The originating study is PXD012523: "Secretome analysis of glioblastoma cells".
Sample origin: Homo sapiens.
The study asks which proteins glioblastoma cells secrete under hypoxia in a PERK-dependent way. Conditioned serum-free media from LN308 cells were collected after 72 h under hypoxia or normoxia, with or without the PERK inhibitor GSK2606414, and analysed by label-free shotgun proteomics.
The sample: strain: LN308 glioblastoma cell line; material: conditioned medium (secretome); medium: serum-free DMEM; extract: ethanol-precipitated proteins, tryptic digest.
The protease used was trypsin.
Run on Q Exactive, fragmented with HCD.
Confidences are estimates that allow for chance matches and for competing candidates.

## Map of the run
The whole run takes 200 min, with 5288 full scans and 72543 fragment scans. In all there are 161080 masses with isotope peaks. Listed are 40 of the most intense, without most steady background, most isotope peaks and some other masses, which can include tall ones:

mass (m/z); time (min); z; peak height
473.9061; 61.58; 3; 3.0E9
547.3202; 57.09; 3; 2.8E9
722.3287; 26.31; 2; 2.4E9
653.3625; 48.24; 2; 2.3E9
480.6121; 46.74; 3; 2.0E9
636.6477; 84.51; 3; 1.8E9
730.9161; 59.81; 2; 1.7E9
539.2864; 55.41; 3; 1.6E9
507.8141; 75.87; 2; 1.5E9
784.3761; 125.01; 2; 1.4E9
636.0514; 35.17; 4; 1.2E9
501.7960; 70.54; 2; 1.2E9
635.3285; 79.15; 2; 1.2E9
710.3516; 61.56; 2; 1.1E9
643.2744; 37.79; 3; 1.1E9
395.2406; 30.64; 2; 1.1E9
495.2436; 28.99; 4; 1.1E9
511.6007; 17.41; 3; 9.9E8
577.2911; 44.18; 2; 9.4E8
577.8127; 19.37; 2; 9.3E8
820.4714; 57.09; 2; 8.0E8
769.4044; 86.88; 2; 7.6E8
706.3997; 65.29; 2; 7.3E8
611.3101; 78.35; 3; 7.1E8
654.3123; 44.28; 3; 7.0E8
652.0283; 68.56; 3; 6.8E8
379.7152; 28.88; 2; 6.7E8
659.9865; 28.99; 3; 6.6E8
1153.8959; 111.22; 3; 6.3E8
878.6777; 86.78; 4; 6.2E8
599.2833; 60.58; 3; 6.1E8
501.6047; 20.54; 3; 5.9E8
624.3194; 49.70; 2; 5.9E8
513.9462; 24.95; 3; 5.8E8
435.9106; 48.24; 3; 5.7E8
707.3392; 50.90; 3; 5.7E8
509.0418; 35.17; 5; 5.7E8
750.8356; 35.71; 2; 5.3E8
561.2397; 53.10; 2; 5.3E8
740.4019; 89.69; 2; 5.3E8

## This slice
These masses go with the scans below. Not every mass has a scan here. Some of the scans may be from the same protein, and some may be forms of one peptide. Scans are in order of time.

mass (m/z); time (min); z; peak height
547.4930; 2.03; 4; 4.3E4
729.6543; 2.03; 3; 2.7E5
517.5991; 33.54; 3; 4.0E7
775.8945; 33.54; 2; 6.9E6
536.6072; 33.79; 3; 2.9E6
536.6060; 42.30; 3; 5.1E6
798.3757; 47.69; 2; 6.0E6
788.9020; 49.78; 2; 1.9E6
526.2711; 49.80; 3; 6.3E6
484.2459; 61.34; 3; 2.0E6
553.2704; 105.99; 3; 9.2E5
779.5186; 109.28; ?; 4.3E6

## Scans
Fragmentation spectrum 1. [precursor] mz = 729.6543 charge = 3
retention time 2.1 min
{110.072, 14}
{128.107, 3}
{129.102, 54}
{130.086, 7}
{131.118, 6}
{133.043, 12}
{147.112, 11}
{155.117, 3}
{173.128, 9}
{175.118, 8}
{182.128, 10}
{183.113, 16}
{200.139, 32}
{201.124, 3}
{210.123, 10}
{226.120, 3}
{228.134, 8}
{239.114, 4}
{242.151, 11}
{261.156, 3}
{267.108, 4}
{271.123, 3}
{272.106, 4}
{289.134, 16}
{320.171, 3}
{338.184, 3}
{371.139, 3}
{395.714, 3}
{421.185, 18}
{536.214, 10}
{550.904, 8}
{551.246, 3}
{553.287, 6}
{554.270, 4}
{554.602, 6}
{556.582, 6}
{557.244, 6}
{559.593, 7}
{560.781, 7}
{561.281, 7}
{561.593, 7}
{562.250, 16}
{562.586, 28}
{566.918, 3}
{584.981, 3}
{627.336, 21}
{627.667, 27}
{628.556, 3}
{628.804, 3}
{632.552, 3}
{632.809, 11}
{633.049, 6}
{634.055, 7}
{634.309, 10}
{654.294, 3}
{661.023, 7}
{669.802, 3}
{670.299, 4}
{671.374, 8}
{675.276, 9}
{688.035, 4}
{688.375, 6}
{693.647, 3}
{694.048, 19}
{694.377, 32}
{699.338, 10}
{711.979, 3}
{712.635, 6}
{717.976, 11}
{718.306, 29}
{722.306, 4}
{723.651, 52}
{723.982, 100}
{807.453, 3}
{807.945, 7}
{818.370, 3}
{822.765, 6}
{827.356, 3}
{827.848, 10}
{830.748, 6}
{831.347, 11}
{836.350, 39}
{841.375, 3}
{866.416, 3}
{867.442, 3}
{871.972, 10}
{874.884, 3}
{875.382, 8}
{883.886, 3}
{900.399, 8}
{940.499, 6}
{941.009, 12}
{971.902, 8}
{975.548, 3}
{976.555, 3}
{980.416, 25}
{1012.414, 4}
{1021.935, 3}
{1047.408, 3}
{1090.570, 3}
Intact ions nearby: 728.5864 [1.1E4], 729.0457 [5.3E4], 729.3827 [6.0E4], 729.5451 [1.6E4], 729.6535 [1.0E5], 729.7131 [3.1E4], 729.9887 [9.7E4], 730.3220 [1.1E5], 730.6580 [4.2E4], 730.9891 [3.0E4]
Interpretation: QVC(cam)KPRNPC(cam)TDGTHDC(cam)NK [secure]
Peak identities: 110.072 immonium H; 129.102 y(1)-H2O; 130.086 y(1)-NH3; 133.043 immonium C(cam); 147.112 y(1); 200.139 a(2); 210.123 b(2)-H2O; 228.134 b(2); 239.114 internal TH; 261.156 y(2); 289.134 internal C(cam)K; 371.139 b(3)-NH3; 421.185 y(3); 536.214 y(4); 669.802 b(11)-H2O(2+); 670.299 b(11)-NH3(2+); 723.651 precursor-H2O(3+); 723.982 precursor-NH3(3+); 827.356 y(14)-H2O(2+); 827.848 y(14)-NH3(2+); 831.347 y(7); 836.350 y(14)(2+); 874.884 b(15)-H2O(2+); 875.382 b(15)-NH3(2+); 883.886 b(15)(2+); 900.399 y(15)(2+); 971.902 y(16)-NH3(2+); 980.416 y(16)(2+); 1012.414 b(17)-NH3(2+); 1047.408 y(9)

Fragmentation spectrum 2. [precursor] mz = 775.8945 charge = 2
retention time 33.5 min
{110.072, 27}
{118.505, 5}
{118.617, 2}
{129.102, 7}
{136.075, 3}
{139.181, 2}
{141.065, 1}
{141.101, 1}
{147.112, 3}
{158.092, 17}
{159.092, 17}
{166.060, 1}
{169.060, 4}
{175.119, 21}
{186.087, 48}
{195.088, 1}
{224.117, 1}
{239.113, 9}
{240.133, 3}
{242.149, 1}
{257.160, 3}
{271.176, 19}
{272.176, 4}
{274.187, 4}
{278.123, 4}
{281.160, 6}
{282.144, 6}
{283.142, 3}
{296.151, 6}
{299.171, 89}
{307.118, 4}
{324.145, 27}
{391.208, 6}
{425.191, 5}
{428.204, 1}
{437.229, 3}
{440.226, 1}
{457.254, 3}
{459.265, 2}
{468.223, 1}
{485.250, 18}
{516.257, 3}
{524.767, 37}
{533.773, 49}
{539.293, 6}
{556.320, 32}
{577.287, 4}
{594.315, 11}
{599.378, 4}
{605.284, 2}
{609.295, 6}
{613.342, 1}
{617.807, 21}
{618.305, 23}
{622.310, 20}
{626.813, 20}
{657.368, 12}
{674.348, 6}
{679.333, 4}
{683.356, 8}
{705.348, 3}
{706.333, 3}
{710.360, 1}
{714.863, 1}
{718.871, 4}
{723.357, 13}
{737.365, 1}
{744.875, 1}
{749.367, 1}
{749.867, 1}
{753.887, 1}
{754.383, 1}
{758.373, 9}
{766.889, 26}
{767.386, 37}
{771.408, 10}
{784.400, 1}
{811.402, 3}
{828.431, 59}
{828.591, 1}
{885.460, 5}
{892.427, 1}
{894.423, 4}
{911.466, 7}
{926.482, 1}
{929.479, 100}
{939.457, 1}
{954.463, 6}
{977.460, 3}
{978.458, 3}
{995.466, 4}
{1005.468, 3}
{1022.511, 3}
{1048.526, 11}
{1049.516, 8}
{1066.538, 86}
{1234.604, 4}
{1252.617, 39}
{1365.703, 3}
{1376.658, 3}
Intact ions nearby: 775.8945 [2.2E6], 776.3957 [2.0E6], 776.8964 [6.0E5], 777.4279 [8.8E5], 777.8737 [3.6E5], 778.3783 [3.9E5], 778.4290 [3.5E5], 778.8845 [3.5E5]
Interpretation: NALWHTGNTPGQVR [secure]
Peak identities: 110.072 immonium H; 158.092 a(2); 159.092 immonium W; 169.060 b(2)-NH3; 175.119 y(1); 186.087 b(2); 239.113 internal HT; 257.160 y(2)-NH3; 271.176 a(3); 274.187 y(2); 281.160 b(3)-H2O; 282.144 b(3)-NH3; 283.142 internal PGQ; 296.151 internal WH-CO; 299.171 b(3); 324.145 internal WH; 425.191 internal WHT; 437.229 internal LWH; 457.254 a(4); 459.265 y(4); 468.223 b(4)-NH3; 485.250 b(4); 524.767 y(10)-H2O(2+); 533.773 y(10)(2+); 539.293 y(5)-NH3; 556.320 y(5); 594.315 a(5); 605.284 b(5)-NH3; 617.807 y(11)-H2O(2+); 618.305 y(11)-NH3(2+); 622.310 b(5); 626.813 y(11)(2+); 657.368 y(6); 674.348 y(12)-H2O(2+); 683.356 y(12)(2+); 705.348 b(6)-H2O; 706.333 b(6)-NH3; 710.360 y(13)-NH3(2+); 718.871 y(13)(2+); 723.357 b(6); 754.383 y(7)-NH3; 766.889 precursor-H2O(2+); 767.386 precursor-NH3(2+); 771.408 y(7); 811.402 y(8)-NH3; 828.431 y(8); 894.423 b(8); 911.466 y(9)-H2O; 929.479 y(9); 977.460 b(9)-H2O; 978.458 b(9)-H2O 13C; 995.466 b(9); 1048.526 y(10)-H2O; 1049.516 y(10)-NH3; 1066.538 y(10); 1234.604 y(11)-H2O; 1252.617 y(11); 1365.703 y(12); 1376.658 b(13)

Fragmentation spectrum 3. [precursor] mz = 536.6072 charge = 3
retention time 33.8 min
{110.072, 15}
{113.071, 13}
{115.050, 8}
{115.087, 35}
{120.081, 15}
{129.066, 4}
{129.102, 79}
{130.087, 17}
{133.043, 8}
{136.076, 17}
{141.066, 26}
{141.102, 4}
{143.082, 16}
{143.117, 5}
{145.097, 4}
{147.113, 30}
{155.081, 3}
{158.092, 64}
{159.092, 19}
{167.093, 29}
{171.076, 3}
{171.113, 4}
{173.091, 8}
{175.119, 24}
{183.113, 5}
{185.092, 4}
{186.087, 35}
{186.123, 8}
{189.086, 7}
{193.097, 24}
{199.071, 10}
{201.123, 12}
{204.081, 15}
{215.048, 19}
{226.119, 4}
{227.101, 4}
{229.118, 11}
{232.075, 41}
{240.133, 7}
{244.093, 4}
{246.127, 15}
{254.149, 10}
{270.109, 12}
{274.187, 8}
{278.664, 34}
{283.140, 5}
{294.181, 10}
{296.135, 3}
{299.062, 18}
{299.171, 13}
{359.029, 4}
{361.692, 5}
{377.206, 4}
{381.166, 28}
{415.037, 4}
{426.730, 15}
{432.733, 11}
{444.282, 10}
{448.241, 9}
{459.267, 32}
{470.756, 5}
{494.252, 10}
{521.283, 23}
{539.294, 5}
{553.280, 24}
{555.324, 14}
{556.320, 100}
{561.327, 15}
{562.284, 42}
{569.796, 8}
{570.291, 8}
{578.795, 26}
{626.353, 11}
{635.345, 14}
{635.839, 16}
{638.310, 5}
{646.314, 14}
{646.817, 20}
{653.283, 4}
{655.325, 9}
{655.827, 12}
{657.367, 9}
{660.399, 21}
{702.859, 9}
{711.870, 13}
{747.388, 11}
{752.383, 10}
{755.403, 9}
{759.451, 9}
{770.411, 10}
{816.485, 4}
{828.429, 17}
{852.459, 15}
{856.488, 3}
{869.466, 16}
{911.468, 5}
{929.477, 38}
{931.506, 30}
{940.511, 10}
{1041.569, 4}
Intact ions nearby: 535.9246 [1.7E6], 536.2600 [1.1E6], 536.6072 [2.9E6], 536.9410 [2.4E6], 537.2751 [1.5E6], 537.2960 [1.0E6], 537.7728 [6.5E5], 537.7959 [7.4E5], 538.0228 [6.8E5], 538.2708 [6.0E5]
Compared with scan 2, this peptide measures about 57.03 Da heavier. Recurring here: that scan's b(3), y(1), y(2), y(4), y(5), y(6), y(8) and y(9). Shifted by that mass, divided by the ion's charge: that scan's y(10)(2+) to 562.284, y(11)(2+) to 655.325, y(12)(2+) to 711.870, y(13)(2+) to 747.388.
Interpretation: NALWH(cam)TGNTPGQVR [probable]
Peak identities: 110.072 immonium H; 158.092 a(2); 159.092 immonium W; 175.119 y(1); 186.087 b(2); 274.187 y(2); 278.664 y(5)(2+); 283.140 internal PGQ; 299.171 b(3); 377.206 y(7)-H2O(2+); 459.267 y(4); 494.252 internal LWH(cam); 539.294 y(5)-NH3; 553.280 y(10)-H2O(2+); 556.320 y(5); 562.284 y(10)(2+); 646.314 y(11)-H2O(2+); 646.817 y(11)-H2O(2+) 13C; 655.325 y(11)(2+); 655.827 y(11)(2+) 13C; 657.367 y(6); 702.859 y(12)-H2O(2+); 711.870 y(12)(2+); 747.388 y(13)(2+); 828.429 y(8); 911.468 y(9)-H2O; 929.477 y(9)

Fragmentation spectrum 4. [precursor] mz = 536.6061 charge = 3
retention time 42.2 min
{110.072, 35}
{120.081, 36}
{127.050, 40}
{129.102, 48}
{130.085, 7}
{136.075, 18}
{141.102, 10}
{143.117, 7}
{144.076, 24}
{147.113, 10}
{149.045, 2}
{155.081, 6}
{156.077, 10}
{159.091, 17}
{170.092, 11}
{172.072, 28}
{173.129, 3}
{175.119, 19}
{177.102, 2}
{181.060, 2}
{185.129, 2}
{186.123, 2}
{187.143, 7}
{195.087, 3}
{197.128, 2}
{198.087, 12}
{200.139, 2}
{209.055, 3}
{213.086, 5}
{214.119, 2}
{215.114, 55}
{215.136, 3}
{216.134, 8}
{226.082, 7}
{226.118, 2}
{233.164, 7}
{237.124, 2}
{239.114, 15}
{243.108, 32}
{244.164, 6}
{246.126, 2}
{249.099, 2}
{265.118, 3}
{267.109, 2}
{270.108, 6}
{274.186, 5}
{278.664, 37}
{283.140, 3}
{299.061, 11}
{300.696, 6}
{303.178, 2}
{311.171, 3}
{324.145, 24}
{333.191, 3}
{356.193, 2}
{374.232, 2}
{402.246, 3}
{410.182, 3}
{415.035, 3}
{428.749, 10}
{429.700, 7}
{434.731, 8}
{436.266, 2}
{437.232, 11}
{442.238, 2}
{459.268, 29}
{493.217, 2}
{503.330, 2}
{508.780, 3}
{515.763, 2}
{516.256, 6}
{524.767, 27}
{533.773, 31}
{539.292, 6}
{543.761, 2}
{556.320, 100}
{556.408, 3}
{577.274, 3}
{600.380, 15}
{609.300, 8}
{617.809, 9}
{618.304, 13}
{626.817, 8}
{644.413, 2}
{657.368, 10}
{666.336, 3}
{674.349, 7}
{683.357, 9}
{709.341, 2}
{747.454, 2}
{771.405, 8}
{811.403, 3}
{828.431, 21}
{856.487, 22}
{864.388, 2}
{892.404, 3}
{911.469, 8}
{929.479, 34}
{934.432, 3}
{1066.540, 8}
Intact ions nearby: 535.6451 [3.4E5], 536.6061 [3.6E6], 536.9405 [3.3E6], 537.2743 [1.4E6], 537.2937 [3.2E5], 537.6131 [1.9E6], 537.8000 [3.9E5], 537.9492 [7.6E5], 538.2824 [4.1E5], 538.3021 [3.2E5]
The same precursor as scan 3, but 8 min later. A modification may sit on another residue here, which would move the fragments between the two sites. The peaks in common include scan 3's y(1), y(2), y(4), y(5), y(5)(2+), y(6), y(8) and y(9).
Interpretation: (cam)-NALWHTGNTPGQVR [probable]
Peak identities: 110.072 immonium H; 144.076 a(1); 155.081 internal PG; 159.091 immonium W; 172.072 b(1); 175.119 y(1); 185.129 internal AL; 215.114 a(2); 226.082 b(2)-NH3; 239.114 internal HT; 243.108 b(2); 274.186 y(2); 278.664 y(5)(2+); 283.140 internal PGQ; 324.145 internal WH; 356.193 b(3); 402.246 y(3); 437.232 internal LWH; 442.238 y(4)-NH3; 459.268 y(4); 524.767 y(10)-H2O(2+); 533.773 y(10)(2+); 539.292 y(5)-NH3; 556.320 y(5); 617.809 y(11)-H2O(2+); 618.304 y(11)-NH3(2+); 626.817 y(11)(2+); 657.368 y(6); 674.349 y(12)-H2O(2+); 683.357 y(12)(2+); 771.405 y(7); 811.403 y(8)-NH3; 828.431 y(8); 911.469 y(9)-H2O; 929.479 y(9); 1066.540 y(10)

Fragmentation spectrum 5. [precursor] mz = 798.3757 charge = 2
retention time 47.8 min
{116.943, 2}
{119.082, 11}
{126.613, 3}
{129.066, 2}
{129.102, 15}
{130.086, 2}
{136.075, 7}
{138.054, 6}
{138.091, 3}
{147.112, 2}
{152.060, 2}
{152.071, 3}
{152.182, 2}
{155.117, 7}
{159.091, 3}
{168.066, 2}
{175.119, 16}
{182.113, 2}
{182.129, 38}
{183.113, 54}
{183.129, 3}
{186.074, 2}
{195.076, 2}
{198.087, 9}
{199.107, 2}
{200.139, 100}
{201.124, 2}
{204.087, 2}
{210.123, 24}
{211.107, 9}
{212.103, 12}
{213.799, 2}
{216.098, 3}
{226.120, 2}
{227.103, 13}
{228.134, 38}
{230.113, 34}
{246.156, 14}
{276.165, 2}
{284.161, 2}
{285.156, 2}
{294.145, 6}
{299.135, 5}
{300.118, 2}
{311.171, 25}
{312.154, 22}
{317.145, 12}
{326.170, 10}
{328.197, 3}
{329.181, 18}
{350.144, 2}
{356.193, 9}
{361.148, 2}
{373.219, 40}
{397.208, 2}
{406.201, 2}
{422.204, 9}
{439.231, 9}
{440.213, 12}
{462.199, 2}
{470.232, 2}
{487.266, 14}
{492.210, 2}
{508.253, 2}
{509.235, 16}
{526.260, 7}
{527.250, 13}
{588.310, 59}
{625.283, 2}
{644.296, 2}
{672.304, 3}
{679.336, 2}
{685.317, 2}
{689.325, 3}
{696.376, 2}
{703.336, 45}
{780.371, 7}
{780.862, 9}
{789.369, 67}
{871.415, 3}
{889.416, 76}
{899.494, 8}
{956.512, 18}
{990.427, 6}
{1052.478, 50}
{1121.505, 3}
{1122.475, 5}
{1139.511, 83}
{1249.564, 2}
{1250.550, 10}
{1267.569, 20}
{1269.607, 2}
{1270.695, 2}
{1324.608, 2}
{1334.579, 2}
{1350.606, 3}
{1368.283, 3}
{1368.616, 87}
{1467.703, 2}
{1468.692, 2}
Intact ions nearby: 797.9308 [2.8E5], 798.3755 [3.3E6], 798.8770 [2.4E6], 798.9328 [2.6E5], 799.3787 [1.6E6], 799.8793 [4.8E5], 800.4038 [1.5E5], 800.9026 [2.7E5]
Interpretation: QVTQSYWDTNPTR [secure]
Peak identities: 136.075 immonium Y; 159.091 immonium W; 175.119 y(1); 183.113 internal VT-H2O; 198.087 internal QS-H2O; 199.107 internal PT; 200.139 a(2); 201.124 internal VT; 210.123 b(2)-H2O; 211.107 b(2)-NH3; 212.103 internal NP; 216.098 internal QS; 228.134 b(2); 230.113 internal TQ; 276.165 y(2); 299.135 internal TQS-H2O; 311.171 b(3)-H2O; 312.154 b(3)-NH3; 317.145 internal TQS; 329.181 b(3); 356.193 y(3)-NH3; 373.219 y(3); 439.231 b(4)-H2O; 440.213 b(4)-NH3; 470.232 y(4)-NH3; 487.266 y(4); 526.260 b(5)-H2O; 527.250 b(5)-NH3; 588.310 y(5); 625.283 y(10)-H2O(2+); 689.325 b(6)-H2O; 703.336 y(6); 789.369 precursor-H2O(2+); 889.416 y(7); 990.427 b(8)-H2O; 1052.478 y(8); 1121.505 y(9)-H2O; 1122.475 y(9)-NH3; 1139.511 y(9); 1249.564 y(10)-H2O; 1250.550 y(10)-NH3; 1267.569 y(10); 1350.606 y(11)-H2O; 1368.616 y(11)

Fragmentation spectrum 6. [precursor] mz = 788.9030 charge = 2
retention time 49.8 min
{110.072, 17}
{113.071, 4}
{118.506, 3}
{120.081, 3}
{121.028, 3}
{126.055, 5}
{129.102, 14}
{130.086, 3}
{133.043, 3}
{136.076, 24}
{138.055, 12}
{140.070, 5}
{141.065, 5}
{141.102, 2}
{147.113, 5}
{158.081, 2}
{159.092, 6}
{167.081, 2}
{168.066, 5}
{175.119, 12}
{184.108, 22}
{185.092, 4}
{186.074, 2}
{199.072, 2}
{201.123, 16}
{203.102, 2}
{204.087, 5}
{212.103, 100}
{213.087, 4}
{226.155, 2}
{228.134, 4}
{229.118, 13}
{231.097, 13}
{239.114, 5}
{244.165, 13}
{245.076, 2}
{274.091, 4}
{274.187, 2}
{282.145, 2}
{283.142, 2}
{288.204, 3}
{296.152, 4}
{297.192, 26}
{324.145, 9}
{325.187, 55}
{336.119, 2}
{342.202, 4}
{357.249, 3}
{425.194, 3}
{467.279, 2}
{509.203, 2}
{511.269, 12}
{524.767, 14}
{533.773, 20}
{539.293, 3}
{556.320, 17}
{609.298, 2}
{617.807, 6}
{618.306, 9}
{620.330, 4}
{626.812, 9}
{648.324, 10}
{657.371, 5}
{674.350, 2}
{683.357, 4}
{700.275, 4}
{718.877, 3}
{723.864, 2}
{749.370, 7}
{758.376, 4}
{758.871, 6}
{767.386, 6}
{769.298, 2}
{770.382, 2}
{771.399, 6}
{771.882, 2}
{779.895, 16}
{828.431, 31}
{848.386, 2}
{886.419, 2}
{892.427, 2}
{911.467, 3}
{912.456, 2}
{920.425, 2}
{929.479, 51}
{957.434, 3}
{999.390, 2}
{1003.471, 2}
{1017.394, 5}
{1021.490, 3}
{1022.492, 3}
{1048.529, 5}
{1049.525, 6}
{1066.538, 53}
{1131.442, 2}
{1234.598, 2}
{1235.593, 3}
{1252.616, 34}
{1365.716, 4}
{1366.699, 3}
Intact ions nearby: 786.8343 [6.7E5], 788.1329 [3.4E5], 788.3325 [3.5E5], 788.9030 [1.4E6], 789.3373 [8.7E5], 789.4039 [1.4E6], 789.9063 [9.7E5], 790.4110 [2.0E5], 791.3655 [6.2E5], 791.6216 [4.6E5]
Relative to scan 2, the neutral mass is about 26.02 Da heavier. Shared peaks include that scan's y(8), y(9), y(10), y(10)(2+), y(11), y(11)(2+), y(12)(2+) and y(13)(2+). Shifted by that mass: scan 2's b(2) to 212.103, b(3) to 325.187, b(4) to 511.269, b(5) to 648.324, b(6) to 749.370.
Interpretation: (+26)-NALWHTGNTPGQVR [probable]
Peak identities: 110.072 immonium H; 113.071 a(1); 141.065 b(1); 159.092 immonium W; 175.119 y(1); 184.108 a(2); 212.103 b(2); 228.134 internal QV; 239.114 internal HT; 274.187 y(2); 283.142 internal PGQ; 296.152 internal WH-CO; 297.192 a(3); 324.145 internal WH; 325.187 b(3); 425.194 internal WHT; 511.269 b(4); 524.767 y(10)-H2O(2+); 533.773 y(10)(2+); 539.293 y(5)-NH3; 556.320 y(5); 617.807 y(11)-H2O(2+); 620.330 a(5); 626.812 y(11)(2+); 648.324 b(5); 657.371 y(6); 674.350 y(12)-H2O(2+); 683.357 y(12)(2+); 718.877 y(13)(2+); 749.370 b(6); 779.895 precursor-H2O(2+); 828.431 y(8); 911.467 y(9)-H2O; 912.456 y(9)-NH3; 929.479 y(9); 1003.471 b(9)-H2O; 1021.490 b(9); 1022.492 b(9) 13C; 1048.529 y(10)-H2O; 1049.525 y(10)-H2O 13C; 1066.538 y(10); 1234.598 y(11)-H2O; 1235.593 y(11)-NH3; 1252.616 y(11)

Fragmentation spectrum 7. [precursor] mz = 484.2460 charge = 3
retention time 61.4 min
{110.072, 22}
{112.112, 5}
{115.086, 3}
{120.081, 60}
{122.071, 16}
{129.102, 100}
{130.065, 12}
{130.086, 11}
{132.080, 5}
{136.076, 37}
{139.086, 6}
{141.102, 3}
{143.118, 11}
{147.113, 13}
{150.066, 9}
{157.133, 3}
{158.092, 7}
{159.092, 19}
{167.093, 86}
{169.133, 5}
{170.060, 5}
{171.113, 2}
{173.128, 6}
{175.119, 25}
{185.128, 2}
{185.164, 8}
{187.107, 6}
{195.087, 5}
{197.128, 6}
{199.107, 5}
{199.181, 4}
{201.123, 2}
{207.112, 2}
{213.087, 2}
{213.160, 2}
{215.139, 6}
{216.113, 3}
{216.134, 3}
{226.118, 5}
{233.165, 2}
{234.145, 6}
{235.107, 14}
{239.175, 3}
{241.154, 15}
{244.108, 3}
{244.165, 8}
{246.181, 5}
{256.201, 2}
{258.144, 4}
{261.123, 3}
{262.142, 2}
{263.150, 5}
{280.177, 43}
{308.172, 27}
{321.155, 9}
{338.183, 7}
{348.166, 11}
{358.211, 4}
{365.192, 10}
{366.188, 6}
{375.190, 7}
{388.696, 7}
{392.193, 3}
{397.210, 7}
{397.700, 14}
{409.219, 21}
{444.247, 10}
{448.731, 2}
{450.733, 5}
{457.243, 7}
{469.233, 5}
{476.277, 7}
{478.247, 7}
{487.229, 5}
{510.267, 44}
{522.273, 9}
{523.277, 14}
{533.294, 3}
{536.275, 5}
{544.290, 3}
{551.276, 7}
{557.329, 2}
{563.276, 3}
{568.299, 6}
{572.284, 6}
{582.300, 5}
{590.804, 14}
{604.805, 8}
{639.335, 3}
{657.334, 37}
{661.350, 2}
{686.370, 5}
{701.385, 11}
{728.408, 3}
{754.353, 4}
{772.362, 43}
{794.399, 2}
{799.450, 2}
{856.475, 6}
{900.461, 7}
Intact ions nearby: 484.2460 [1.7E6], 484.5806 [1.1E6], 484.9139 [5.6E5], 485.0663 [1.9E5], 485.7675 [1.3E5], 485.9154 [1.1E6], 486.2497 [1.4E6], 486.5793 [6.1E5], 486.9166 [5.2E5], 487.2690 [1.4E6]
Interpretation: (cam)-HIGWKDFTAYR [uncertain]; else H(cam)IGWKDFTAYR [outside chance]
Peak identities, assuming the first: 110.072 immonium H; 120.081 immonium F; 136.076 immonium Y; 143.118 internal IG-CO; 158.092 y(1)-NH3; 159.092 immonium W; 167.093 a(1); 171.113 internal IG; 175.119 y(1); 195.087 b(1); 207.112 internal AY-CO; 216.113 internal GW-CO; 235.107 internal AY; 244.108 internal GW; 280.177 a(2); 308.172 b(2); 321.155 y(2)-NH3; 338.183 y(2); 365.192 b(3); 388.696 b(6)-H2O(2+); 392.193 y(3)-NH3; 397.700 b(6)(2+); 409.219 y(3); 450.733 y(7)(2+); 478.247 precursor-H2O(3+); 487.229 internal GWKD; 510.267 y(4); 523.277 a(4); 551.276 b(4); 563.276 y(9)-H2O(2+); 572.284 y(9)(2+); 657.334 y(5); 661.350 b(5)-H2O; 754.353 y(6)-H2O; 772.362 y(6); 794.399 b(6); 900.461 y(7)

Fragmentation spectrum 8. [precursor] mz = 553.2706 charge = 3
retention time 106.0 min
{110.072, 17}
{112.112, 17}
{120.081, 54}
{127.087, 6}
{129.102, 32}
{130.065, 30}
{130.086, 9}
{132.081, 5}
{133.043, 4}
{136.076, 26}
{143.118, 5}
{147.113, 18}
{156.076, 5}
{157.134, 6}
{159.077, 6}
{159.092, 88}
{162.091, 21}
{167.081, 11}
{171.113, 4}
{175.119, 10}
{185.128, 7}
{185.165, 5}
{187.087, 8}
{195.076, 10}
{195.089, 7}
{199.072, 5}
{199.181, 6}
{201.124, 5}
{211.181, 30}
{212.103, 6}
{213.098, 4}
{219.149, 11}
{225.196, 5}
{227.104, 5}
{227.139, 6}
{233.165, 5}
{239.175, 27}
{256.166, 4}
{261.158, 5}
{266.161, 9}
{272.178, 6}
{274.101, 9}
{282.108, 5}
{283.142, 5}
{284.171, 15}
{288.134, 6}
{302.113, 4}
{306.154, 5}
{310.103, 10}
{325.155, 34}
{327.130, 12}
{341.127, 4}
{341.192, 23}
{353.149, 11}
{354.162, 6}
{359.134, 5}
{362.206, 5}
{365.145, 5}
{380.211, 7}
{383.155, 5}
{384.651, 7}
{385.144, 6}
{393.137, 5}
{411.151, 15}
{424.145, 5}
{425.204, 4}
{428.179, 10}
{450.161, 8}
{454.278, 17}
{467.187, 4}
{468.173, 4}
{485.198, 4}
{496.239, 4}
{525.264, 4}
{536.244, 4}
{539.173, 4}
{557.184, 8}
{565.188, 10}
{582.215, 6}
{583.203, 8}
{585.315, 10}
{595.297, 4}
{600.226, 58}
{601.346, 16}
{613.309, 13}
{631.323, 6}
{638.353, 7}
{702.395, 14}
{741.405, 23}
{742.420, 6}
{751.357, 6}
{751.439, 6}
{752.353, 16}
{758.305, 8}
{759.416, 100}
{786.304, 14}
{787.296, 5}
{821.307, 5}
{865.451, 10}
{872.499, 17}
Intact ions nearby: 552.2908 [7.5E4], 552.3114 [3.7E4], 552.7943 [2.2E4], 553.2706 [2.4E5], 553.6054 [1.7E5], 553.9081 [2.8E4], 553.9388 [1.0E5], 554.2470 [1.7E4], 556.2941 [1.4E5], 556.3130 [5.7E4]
Interpretation: (+26)-QGDTGDWIGTFLGHK [probable]
Peak identities: 110.072 immonium H; 120.081 immonium F; 127.087 a(1); 129.102 y(1)-H2O; 130.086 y(1)-NH3; 143.118 internal IG-CO; 147.113 y(1); 159.077 internal TG; 159.092 immonium W; 171.113 internal IG; 195.076 b(2)-NH3; 195.089 internal GH; 212.103 b(2); 233.165 internal FL-CO; 261.158 internal FL; 266.161 y(2)-H2O; 274.101 internal GDT; 284.171 y(2); 302.113 internal DW; 310.103 b(3)-NH3; 327.130 b(3); 341.192 y(3); 359.134 internal GDW; 362.206 internal TFL; 380.211 y(7)(2+); 411.151 b(4)-NH3; 428.179 b(4); 454.278 y(4); 467.187 b(5)-H2O; 468.173 b(5)-NH3; 485.198 b(5); 582.215 b(6)-H2O; 583.203 b(6)-NH3; 600.226 b(6); 601.346 y(5); 702.395 y(6); 741.405 y(7)-H2O; 758.305 a(7); 759.416 y(7); 786.304 b(7); 872.499 y(8)

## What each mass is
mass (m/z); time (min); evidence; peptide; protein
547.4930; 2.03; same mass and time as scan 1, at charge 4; QVC(cam)KPRNPC(cam)TDGTHDC(cam)NK; THBS1
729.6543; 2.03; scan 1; QVC(cam)KPRNPC(cam)TDGTHDC(cam)NK; THBS1
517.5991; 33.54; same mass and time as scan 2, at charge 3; NALWHTGNTPGQVR; THBS1 (or a close relative)
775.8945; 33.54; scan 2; NALWHTGNTPGQVR; THBS1 (or a close relative)
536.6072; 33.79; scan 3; NALWH(cam)TGNTPGQVR; THBS1 (or a close relative)
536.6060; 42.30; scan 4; (cam)-NALWHTGNTPGQVR; THBS1 (or a close relative)
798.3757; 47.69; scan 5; QVTQSYWDTNPTR; THBS1
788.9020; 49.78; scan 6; (+26)-NALWHTGNTPGQVR; THBS1 (or a close relative)
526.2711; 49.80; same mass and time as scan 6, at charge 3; (+26)-NALWHTGNTPGQVR; THBS1 (or a close relative)
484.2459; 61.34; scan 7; (cam)-HIGWKDFTAYR (site uncertain); THBS1
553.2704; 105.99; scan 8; (+26)-QGDTGDWIGTFLGHK; STRAP
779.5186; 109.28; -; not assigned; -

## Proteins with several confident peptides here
- Scans 1, 2, 3, 4, 5, 6 and 7: 4 peptides of Thrombospondin-1 (THBS1, P07996). These scans cover residues 642-659, 1042-1054, 1078-1091 and 1099-1109 of its 1170 residues. 1 of the peptides could also come from a close relative.